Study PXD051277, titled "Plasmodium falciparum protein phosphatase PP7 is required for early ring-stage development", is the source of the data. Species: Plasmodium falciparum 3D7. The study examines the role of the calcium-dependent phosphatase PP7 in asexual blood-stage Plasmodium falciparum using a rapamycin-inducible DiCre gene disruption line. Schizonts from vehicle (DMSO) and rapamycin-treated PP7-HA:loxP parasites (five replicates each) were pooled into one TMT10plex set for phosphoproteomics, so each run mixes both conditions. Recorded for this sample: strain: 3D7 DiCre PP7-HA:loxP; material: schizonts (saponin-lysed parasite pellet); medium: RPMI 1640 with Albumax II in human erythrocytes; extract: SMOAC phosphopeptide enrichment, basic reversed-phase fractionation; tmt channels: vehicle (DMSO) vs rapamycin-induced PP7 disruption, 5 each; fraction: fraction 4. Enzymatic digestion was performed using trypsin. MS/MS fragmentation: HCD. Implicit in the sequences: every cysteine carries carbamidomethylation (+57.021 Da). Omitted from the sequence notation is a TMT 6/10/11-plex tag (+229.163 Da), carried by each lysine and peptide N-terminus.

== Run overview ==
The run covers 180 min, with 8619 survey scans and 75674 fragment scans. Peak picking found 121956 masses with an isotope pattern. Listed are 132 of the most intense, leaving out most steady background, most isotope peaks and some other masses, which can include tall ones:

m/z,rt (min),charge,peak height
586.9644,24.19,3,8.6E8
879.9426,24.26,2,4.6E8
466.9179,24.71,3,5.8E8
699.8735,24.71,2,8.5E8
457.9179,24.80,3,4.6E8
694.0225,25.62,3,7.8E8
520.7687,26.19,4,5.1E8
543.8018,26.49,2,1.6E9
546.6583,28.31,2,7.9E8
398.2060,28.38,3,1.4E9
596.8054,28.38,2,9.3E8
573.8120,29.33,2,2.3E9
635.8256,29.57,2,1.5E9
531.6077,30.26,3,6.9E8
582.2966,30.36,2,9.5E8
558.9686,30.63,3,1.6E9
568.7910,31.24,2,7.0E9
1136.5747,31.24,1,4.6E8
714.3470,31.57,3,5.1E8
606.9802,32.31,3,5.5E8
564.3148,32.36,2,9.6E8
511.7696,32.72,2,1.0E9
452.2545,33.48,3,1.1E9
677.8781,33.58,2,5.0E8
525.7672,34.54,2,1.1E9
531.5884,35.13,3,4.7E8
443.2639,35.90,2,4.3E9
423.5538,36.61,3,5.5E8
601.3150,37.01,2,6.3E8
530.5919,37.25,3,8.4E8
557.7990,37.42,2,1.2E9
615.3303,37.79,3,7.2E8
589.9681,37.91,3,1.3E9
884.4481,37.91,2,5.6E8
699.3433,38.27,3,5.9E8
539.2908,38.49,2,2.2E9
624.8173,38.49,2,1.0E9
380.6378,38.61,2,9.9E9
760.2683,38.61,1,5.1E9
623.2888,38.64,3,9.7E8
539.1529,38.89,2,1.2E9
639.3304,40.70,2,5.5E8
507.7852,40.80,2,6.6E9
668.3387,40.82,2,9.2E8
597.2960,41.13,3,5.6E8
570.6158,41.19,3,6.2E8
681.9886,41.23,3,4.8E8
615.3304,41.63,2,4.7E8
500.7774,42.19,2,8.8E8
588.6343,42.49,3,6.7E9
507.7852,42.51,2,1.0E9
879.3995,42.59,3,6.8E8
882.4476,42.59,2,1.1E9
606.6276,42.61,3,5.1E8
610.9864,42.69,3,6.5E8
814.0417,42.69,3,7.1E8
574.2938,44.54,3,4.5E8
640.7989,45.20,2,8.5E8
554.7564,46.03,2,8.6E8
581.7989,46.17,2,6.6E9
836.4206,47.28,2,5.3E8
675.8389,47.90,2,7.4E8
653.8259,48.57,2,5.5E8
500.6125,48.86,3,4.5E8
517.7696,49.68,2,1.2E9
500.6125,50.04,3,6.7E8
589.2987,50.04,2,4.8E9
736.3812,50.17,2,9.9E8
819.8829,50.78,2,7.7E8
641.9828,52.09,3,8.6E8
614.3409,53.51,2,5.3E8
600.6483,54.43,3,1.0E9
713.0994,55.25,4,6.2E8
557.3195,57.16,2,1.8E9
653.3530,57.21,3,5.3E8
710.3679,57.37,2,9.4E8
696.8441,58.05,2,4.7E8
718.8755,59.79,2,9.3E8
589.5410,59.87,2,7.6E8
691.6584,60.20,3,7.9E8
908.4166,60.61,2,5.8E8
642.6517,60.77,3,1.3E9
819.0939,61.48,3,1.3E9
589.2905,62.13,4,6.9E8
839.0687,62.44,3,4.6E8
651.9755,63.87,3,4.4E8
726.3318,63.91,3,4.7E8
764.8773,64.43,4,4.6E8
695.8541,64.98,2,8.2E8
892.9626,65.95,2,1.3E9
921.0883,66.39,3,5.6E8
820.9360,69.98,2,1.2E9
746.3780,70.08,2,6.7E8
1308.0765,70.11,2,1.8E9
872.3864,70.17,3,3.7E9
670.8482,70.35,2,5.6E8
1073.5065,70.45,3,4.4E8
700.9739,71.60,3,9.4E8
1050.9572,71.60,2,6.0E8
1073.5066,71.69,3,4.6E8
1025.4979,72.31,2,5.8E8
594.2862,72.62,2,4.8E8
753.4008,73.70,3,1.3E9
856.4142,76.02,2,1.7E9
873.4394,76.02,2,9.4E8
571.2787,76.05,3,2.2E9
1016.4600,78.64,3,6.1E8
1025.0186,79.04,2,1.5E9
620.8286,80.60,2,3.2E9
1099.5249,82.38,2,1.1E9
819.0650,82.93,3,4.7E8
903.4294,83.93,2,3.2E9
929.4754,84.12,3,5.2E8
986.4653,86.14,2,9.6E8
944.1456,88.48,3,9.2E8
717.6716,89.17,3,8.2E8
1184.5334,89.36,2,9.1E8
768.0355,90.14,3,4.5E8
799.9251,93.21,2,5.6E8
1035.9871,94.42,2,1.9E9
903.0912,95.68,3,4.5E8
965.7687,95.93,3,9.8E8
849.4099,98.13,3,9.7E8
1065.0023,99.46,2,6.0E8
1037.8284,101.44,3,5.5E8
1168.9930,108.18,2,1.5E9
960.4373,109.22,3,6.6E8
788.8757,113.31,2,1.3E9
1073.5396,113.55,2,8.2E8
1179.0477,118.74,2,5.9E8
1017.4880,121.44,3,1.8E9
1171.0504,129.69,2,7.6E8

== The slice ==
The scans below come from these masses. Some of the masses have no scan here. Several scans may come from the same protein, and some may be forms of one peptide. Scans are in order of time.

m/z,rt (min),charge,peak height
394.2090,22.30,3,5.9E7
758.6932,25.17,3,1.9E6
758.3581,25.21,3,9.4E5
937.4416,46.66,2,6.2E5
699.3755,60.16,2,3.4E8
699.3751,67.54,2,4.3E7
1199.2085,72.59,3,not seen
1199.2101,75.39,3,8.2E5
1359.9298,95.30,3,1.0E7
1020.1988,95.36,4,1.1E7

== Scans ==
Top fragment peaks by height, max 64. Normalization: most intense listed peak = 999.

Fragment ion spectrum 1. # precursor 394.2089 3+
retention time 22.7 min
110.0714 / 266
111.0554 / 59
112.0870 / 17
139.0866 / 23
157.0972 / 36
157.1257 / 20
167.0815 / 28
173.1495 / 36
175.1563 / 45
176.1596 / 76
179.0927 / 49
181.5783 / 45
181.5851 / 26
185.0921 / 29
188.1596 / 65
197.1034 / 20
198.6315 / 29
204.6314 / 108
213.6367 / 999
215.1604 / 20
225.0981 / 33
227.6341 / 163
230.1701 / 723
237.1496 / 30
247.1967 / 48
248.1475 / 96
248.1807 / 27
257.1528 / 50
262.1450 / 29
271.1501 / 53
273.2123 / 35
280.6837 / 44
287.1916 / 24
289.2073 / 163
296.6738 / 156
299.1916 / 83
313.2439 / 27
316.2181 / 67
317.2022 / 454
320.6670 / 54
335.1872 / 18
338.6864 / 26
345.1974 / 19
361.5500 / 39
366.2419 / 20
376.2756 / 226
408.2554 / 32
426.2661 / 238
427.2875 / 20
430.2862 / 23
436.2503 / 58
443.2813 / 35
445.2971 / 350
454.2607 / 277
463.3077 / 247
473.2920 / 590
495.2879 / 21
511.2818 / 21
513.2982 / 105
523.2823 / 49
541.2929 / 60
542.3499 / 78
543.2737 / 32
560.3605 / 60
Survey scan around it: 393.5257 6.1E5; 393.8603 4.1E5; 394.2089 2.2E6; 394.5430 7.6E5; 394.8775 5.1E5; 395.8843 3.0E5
Labelled peaks: nothing assigned
Candidate: unknown

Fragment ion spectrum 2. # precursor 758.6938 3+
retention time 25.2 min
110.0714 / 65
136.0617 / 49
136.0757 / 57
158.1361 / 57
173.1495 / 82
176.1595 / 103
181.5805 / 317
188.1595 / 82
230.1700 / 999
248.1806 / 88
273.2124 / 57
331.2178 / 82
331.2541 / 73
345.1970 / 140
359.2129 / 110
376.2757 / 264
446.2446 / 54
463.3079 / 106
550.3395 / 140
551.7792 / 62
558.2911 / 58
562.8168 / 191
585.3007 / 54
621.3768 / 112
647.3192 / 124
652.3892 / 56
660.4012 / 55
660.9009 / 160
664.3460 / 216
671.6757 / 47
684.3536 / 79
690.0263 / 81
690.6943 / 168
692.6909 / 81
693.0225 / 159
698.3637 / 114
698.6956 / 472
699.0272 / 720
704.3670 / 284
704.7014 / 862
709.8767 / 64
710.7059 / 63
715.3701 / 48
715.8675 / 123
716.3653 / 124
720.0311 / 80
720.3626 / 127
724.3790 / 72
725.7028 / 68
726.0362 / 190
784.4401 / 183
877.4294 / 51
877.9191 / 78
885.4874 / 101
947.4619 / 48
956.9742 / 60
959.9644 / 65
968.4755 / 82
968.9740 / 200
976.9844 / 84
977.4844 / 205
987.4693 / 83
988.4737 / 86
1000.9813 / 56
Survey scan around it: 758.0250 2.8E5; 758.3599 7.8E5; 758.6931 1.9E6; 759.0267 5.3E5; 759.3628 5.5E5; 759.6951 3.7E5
Labelled peaks: 376.2757 y1 | 463.3079 y2 | 550.3395 y3 | 621.3768 y4 | 784.4401 y5 | 885.4874 y6 | 359.2129 b1 | 446.2446 b2 | 647.3192 b4 | 987.4693 b7-H3PO4 | 331.2178 a1 | 725.7028 prec-H3PO4^3 | 136.0757 Imm-Y | 230.1700 intact tag | 726.0362 prec-H3PO4^3 13C | 988.4737 b7-H3PO4 13C
Candidate: ESSNS[Phospho]RDRM[Oxidation]TYASSK isolated at M+1, 70%; ESS[Phospho]NSRDRM[Oxidation]TYASSK isolated at M+1, 20%; ESSNSRDRM[Oxidation]T[Phospho]YASSK isolated at M+1, 5%

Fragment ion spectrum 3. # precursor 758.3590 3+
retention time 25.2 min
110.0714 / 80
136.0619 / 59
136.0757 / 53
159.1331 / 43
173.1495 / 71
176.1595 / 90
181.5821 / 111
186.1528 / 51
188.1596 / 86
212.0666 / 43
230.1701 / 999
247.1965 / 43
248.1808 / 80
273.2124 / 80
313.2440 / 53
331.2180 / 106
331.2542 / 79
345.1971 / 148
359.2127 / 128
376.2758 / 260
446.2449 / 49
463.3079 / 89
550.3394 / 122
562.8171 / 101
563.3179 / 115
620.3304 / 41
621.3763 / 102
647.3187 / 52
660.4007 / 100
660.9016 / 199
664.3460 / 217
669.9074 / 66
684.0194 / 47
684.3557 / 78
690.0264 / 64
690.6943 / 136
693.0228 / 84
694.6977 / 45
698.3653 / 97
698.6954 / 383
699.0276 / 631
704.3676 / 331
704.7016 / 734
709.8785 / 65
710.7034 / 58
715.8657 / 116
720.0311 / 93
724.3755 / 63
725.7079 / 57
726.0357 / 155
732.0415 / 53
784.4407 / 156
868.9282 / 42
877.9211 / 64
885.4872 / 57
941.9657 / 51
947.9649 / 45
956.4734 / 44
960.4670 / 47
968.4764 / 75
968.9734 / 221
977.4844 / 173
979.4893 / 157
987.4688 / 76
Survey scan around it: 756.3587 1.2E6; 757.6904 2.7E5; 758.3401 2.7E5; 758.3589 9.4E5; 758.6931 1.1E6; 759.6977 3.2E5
Labelled peaks: 376.2758 y1 | 463.3079 y2 | 550.3394 y3 | 621.3763 y4 | 784.4407 y5 | 885.4872 y6 | 359.2127 b1 | 446.2449 b2 | 647.3187 b4 | 987.4688 b7-H3PO4 | 331.2180 a1 | 136.0757 Imm-Y | 230.1701 intact tag
Candidate: ESSNS[Phospho]RDRM[Oxidation]TYASSK, 70%; ESS[Phospho]NSRDRM[Oxidation]TYASSK, 20%; ESSNSRDRM[Oxidation]T[Phospho]YASSK, 5%

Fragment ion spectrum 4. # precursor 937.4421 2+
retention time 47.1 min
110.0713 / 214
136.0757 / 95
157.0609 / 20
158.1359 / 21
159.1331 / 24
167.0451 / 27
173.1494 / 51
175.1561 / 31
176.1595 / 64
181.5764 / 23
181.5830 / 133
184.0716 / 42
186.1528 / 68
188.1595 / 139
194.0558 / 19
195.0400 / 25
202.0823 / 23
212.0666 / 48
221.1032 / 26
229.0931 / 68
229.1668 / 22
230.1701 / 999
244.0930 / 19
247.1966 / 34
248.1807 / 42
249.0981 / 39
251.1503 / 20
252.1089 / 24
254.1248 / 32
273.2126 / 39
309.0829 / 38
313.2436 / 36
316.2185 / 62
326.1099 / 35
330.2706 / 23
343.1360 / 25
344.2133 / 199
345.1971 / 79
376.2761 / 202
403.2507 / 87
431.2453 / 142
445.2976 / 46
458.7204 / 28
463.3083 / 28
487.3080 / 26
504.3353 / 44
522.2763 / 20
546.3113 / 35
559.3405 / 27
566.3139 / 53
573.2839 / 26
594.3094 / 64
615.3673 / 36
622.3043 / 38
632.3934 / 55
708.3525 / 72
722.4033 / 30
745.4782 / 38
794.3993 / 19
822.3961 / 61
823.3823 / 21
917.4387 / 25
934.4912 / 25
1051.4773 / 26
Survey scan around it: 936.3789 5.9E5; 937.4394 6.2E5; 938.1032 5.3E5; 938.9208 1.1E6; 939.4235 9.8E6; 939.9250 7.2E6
Labelled peaks: nothing assigned
Candidate: unassigned

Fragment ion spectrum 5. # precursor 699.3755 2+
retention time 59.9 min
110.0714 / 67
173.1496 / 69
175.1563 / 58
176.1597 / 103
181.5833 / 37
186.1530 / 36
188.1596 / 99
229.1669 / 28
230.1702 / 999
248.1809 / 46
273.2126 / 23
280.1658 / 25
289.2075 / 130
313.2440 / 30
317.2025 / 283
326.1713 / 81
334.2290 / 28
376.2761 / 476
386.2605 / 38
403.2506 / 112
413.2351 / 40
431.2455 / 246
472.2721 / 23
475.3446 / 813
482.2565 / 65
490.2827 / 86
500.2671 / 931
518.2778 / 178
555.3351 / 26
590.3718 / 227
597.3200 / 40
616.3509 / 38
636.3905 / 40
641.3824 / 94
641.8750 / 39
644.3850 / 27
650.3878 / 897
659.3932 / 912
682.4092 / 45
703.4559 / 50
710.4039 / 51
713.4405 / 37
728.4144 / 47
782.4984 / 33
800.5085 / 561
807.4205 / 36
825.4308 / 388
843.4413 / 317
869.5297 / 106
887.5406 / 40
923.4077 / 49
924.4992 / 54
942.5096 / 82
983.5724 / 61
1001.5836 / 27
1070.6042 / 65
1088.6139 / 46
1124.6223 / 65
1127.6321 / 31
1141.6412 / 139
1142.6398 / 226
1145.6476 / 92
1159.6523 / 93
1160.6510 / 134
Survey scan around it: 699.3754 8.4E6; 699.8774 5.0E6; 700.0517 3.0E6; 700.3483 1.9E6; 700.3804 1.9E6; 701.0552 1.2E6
Labelled peaks: 376.2761 y1 | 475.3446 y2 | 590.3718 y3 | 703.4559 y4 | 800.5085 y5 | 317.2025 b1 | 431.2455 b2 | 923.4077 b6 | 782.4984 y5-H2O | 869.5297 y6-H3PO4 | 983.5724 y7-H3PO4 | 413.2351 b2-H2O | 500.2671 b3-H3PO4 | 597.3200 b4-H3PO4 | 710.4039 b5-H3PO4 | 825.4308 b6-H3PO4 | 924.4992 b7-H3PO4 | 289.2075 a1 | 403.2506 a2 | 650.3878 prec-H3PO4^2 | 326.1713 internal PLD | 230.1702 intact tag
Candidate: SNS[Phospho]PLDVK, 99%

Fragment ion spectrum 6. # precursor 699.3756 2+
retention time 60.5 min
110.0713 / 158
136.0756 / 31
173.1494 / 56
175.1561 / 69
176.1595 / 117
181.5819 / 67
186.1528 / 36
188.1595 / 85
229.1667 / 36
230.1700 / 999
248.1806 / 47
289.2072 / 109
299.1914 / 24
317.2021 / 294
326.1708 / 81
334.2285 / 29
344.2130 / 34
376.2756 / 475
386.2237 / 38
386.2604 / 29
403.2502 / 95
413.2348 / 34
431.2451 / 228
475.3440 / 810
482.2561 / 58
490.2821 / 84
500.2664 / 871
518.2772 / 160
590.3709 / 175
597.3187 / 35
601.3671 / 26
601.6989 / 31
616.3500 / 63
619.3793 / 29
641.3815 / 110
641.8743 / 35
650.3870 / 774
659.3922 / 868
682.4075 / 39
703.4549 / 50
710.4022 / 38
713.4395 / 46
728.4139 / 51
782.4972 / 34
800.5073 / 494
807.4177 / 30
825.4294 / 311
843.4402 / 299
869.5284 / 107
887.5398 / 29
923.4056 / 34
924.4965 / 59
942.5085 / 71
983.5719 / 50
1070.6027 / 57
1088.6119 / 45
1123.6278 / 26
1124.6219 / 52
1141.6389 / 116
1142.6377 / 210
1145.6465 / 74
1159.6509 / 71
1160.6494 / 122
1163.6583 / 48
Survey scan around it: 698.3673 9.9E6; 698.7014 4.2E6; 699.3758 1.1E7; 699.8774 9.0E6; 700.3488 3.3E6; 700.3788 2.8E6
Same precursor as scan 5. Recurring here: that scan's b1, b2, b6, y1, y2, y3, y4 and y5.
Labelled peaks: 376.2756 y1 | 475.3440 y2 | 590.3709 y3 | 703.4549 y4 | 800.5073 y5 | 317.2021 b1 | 431.2451 b2 | 923.4056 b6 | 782.4972 y5-H2O | 869.5284 y6-H3PO4 | 983.5719 y7-H3PO4 | 413.2348 b2-H2O | 500.2664 b3-H3PO4 | 597.3187 b4-H3PO4 | 710.4022 b5-H3PO4 | 825.4294 b6-H3PO4 | 924.4965 b7-H3PO4 | 289.2072 a1 | 403.2502 a2 | 650.3870 prec-H3PO4^2 | 326.1708 internal PLD | 230.1700 intact tag
Candidate: SNS[Phospho]PLDVK, 99%

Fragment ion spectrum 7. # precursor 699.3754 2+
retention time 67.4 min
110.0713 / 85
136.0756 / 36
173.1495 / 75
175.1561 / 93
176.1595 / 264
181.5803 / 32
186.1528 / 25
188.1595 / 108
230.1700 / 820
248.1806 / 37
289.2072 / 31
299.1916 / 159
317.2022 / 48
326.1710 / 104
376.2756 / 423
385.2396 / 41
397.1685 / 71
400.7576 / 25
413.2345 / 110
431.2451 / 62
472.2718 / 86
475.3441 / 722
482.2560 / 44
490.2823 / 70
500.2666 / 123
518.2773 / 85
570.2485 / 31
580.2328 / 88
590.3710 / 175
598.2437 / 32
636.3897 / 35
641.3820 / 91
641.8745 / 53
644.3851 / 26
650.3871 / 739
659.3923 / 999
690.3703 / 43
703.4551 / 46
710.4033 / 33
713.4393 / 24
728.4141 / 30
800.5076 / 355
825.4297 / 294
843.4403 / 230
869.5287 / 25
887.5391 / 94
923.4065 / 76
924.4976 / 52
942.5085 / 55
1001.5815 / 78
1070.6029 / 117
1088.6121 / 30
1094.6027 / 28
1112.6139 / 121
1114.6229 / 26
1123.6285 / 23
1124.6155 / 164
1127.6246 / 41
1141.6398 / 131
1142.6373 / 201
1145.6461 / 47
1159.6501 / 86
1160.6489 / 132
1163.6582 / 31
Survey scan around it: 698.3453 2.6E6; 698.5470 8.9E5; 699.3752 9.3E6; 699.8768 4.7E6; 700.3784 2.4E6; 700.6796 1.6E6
Same precursor as scan 5, but 7 min later. A modification may sit on another residue here, which would move the fragments between the two sites. The peaks in common include scan 5's b6, y1, y2, y3, y4 and y5.
Labelled peaks: 376.2756 y1 | 475.3441 y2 | 590.3710 y3 | 703.4551 y4 | 800.5076 y5 | 400.7576 y5^2 | 887.5391 y6 | 1001.5815 y7 | 397.1685 b1 | 598.2437 b3 | 923.4065 b6 | 869.5287 y6-H2O | 413.2345 b2-H3PO4 | 500.2666 b3-H3PO4 | 580.2328 b3-H2O | 710.4033 b5-H3PO4 | 825.4297 b6-H3PO4 | 924.4976 b7-H3PO4 | 570.2485 a3 | 650.3871 prec-H3PO4^2 | 690.3703 prec-H2O^2 | 326.1710 internal PLD | 230.1700 intact tag
Candidate: S[Phospho]NSPLDVK, 98%

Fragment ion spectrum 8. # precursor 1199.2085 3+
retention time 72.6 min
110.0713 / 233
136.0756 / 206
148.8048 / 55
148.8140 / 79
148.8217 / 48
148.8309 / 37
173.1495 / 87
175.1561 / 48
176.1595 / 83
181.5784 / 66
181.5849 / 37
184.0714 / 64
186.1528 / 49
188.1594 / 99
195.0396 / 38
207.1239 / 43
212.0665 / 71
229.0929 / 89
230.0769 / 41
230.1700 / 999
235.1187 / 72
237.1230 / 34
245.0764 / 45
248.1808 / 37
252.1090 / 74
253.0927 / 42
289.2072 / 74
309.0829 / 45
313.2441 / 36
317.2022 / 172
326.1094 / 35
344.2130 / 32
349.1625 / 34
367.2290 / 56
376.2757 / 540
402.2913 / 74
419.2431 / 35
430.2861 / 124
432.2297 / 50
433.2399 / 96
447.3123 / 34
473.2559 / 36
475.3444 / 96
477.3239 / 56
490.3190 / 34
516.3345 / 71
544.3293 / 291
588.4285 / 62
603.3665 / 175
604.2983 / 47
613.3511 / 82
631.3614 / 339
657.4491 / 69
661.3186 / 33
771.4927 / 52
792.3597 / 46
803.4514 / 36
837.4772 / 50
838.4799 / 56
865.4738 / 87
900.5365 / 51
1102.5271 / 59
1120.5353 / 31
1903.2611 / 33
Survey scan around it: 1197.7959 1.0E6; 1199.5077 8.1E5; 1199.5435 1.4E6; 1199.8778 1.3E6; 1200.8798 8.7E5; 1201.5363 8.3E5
Labelled peaks: 376.2757 y1 | 475.3444 y2 | 588.4285 y3 | 317.2022 b1 | 430.2861 b2 | 544.3293 b3 | 631.3614 b4 | 865.4738 b6 | 433.2399 b6^2 | 604.2983 b9^2 | 657.4491 y4-H3PO4 | 771.4927 y5-H3PO4 | 900.5365 y6-H3PO4 | 613.3511 b4-H2O | 289.2072 a1 | 402.2913 a2 | 516.3345 a3 | 603.3665 a4 | 837.4772 a6 | 207.1239 internal PH-CO | 229.0929 internal NN | 230.0769 internal ND | 235.1187 internal PH | 245.0764 internal DE | 252.1090 internal HN | 349.1625 internal PHN | 110.0713 Imm-H | 136.0756 Imm-Y | 230.1700 intact tag
Candidate: SLNSPHNNNNDNYNNNYTYDENS[Phospho]LVK, 99%

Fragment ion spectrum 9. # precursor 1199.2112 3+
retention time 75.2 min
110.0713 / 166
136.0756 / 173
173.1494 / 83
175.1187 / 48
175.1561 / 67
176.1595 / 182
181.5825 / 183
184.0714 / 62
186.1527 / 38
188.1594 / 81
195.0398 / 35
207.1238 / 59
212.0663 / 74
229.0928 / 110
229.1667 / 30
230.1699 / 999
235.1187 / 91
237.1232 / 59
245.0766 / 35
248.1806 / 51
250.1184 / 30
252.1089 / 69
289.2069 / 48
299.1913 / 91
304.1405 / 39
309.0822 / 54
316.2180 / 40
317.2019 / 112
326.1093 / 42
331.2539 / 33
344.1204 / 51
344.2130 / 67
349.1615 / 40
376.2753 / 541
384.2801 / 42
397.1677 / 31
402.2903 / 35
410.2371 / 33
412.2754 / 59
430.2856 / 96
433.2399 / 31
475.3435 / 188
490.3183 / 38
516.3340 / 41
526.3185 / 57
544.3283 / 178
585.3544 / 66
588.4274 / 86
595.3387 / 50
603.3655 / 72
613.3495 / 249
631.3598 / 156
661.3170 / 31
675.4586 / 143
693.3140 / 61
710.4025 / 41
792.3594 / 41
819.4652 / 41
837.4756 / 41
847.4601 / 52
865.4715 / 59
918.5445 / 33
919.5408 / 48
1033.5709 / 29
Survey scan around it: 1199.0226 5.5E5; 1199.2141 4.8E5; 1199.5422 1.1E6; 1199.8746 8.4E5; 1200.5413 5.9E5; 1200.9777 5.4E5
Labelled peaks: 376.2753 y1 | 475.3435 y2 | 588.4274 y3 | 675.4586 y4 | 918.5445 y6 | 1033.5709 y7 | 317.2019 b1 | 430.2856 b2 | 544.3283 b3 | 631.3598 b4 | 865.4715 b6 | 433.2399 b6^2 | 412.2754 b2-H2O | 526.3185 b3-H2O | 613.3495 b4-H2O | 710.4025 b5-H2O | 847.4601 b6-H2O | 289.2069 a1 | 402.2903 a2 | 516.3340 a3 | 603.3655 a4 | 837.4756 a6 | 207.1238 internal PH-CO | 229.0928 internal NN | 235.1187 internal PH | 245.0766 internal DE | 252.1089 internal HN | 344.1204 internal NND | 349.1615 internal PHN | 110.0713 Imm-H | 136.0756 Imm-Y | 230.1699 intact tag
Candidate: SLNSPHNNNNDNYNNNYT[Phospho]YDENSLVK, 25%; SLNSPHNNNNDNY[Phospho]NNNYTYDENSLVK, 25%; SLNSPHNNNNDNYNNNYTY[Phospho]DENSLVK, 20%; SLNSPHNNNNDNYNNNY[Phospho]TYDENSLVK, 15%

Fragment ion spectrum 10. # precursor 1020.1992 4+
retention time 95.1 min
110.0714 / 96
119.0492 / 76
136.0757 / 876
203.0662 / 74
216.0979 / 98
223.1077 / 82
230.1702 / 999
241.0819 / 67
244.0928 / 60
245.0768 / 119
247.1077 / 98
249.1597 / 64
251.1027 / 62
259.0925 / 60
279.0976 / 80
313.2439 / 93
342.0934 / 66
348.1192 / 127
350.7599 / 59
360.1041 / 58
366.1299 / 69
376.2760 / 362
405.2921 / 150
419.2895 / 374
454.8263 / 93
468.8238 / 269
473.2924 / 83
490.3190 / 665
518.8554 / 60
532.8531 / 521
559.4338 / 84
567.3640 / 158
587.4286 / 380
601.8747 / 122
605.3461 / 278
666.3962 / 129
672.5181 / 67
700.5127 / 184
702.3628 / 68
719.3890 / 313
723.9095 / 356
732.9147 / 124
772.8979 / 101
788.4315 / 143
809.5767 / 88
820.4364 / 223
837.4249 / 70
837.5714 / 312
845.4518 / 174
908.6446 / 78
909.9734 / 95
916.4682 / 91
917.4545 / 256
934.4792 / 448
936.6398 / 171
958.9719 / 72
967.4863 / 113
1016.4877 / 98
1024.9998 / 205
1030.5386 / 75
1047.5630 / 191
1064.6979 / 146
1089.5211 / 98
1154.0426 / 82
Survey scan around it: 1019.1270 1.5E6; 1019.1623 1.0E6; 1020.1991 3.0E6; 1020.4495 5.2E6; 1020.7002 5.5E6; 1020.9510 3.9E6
Labelled peaks: 376.2760 y1 | 490.3190 y2 | 605.3461 y3 | 719.3890 y4 | 820.4364 y5 | 934.4792 y6 | 1047.5630 y7 | 587.4286 b1 | 700.5127 b2 | 350.7599 b2^2 | 837.5714 b3 | 419.2895 b3^2 | 936.6398 b4 | 468.8238 b4^2 | 1064.6979 b5 | 532.8531 b5^2 | 473.2924 y2-NH3 | 702.3628 y4-NH3 | 916.4682 y6-H2O | 917.4545 y6-NH3 | 1030.5386 y7-NH3 | 567.3640 b6-H3PO4^2 | 772.8979 b9-H3PO4^2 | 837.4249 b10-H3PO4^2 | 559.4338 a1 | 672.5181 a2 | 809.5767 a3 | 908.6446 a4 | 203.0662 internal DS | 216.0979 internal NT | 223.1077 internal SY-CO | 241.0819 internal EE-H2O | 244.0928 internal EN | 245.0768 internal ED | 251.1027 internal SY | 259.0925 internal EE | 279.0976 internal YD | 342.0934 internal EDD-H2O | 348.1192 internal YDS-H2O | 360.1041 internal EDD | 366.1299 internal YDS | 110.0714 Imm-H | 136.0757 Imm-Y | 230.1702 intact tag
Candidate: KIHVQS[Phospho]S[Phospho]EDENEDDEEYDSYINTNDNK, 95%

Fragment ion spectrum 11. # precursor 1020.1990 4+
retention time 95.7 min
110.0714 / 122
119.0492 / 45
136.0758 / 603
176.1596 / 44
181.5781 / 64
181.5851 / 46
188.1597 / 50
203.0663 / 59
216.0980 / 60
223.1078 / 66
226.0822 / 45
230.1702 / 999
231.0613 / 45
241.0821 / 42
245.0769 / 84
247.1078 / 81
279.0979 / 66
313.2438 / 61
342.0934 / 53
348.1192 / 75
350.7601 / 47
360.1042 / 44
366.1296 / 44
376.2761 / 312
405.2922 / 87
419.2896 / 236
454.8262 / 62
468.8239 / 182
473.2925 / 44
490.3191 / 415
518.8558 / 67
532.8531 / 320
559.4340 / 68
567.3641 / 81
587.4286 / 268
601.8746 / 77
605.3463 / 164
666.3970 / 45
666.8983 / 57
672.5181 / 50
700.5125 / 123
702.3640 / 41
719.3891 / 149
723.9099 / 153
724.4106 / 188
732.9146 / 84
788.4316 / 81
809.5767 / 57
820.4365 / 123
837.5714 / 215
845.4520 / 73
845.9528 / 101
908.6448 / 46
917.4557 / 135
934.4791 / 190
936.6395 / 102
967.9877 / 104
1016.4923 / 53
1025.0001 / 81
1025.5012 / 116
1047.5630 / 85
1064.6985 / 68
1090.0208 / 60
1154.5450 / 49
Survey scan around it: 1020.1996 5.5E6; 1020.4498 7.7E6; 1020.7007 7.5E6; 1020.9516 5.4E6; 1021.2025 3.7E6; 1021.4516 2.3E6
Labelled peaks: 376.2761 y1 | 490.3191 y2 | 605.3463 y3 | 719.3891 y4 | 820.4365 y5 | 934.4791 y6 | 1047.5630 y7 | 587.4286 b1 | 700.5125 b2 | 350.7601 b2^2 | 837.5714 b3 | 419.2896 b3^2 | 936.6395 b4 | 468.8239 b4^2 | 1064.6985 b5 | 532.8531 b5^2 | 473.2925 y2-NH3 | 702.3640 y4-NH3 | 917.4557 y6-NH3 | 567.3641 b6-H3PO4^2 | 732.9146 b9-H3PO4^2 | 559.4340 a1 | 672.5181 a2 | 809.5767 a3 | 908.6448 a4 | 203.0663 internal DS | 216.0980 internal NT | 231.0613 internal DD | 245.0769 internal ED | 279.0979 internal YD | 342.0934 internal EDD-H2O | 348.1192 internal YDS-H2O | 360.1042 internal EDD | 366.1296 internal YDS | 110.0714 Imm-H | 136.0758 Imm-Y | 230.1702 intact tag
Candidate: KIHVQS[Phospho]SEDENEDDEEYDSY[Phospho]INTNDNK, 35%; KIHVQS[Phospho]SEDENEDDEEY[Phospho]DSYINTNDNK, 25%; KIHVQS[Phospho]SEDENEDDEEYDS[Phospho]YINTNDNK, 20%; KIHVQS[Phospho]S[Phospho]EDENEDDEEYDSYINTNDNK, 5%

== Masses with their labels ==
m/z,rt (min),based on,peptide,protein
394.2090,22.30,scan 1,unknown,-
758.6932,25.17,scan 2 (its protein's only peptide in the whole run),ESSNS[Phospho]RDRM[Oxidation]TYASSK isolated at M+1 (site uncertain),PFE0165w (rests on one peptide)
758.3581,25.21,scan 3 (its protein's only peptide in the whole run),ESSNS[Phospho]RDRM[Oxidation]TYASSK (site uncertain),PFE0165w (rests on one peptide)
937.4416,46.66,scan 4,unknown,-
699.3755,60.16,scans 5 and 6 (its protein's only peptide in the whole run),SNS[Phospho]PLDVK,"Succinate dehydrogenase subunit 4, putative (Q8IJU2) (rests on one peptide)"
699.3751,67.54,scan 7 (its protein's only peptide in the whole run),S[Phospho]NSPLDVK,"Succinate dehydrogenase subunit 4, putative (Q8IJU2) (rests on one peptide)"
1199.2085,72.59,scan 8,SLNSPHNNNNDNYNNNYTYDENS[Phospho]LVK,Uncharacterized protein (C6KSU4)
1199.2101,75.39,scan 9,SLNSPHNNNNDNYNNNYT[Phospho]YDENSLVK (site uncertain),Uncharacterized protein (C6KSU4)
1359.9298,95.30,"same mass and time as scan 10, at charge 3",KIHVQS[Phospho]S[Phospho]EDENEDDEEYDSYINTNDNK,Uncharacterized protein (C6KSU4)
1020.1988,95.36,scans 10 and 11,KIHVQS[Phospho]S[Phospho]EDENEDDEEYDSYINTNDNK,Uncharacterized protein (C6KSU4)

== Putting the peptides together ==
- Scans 8, 9, 10 and 11: 2 peptides of Uncharacterized protein (PF3D7_0609700, C6KSU4). These scans cover residues 19-44 and 208-234 of its 1901 residues.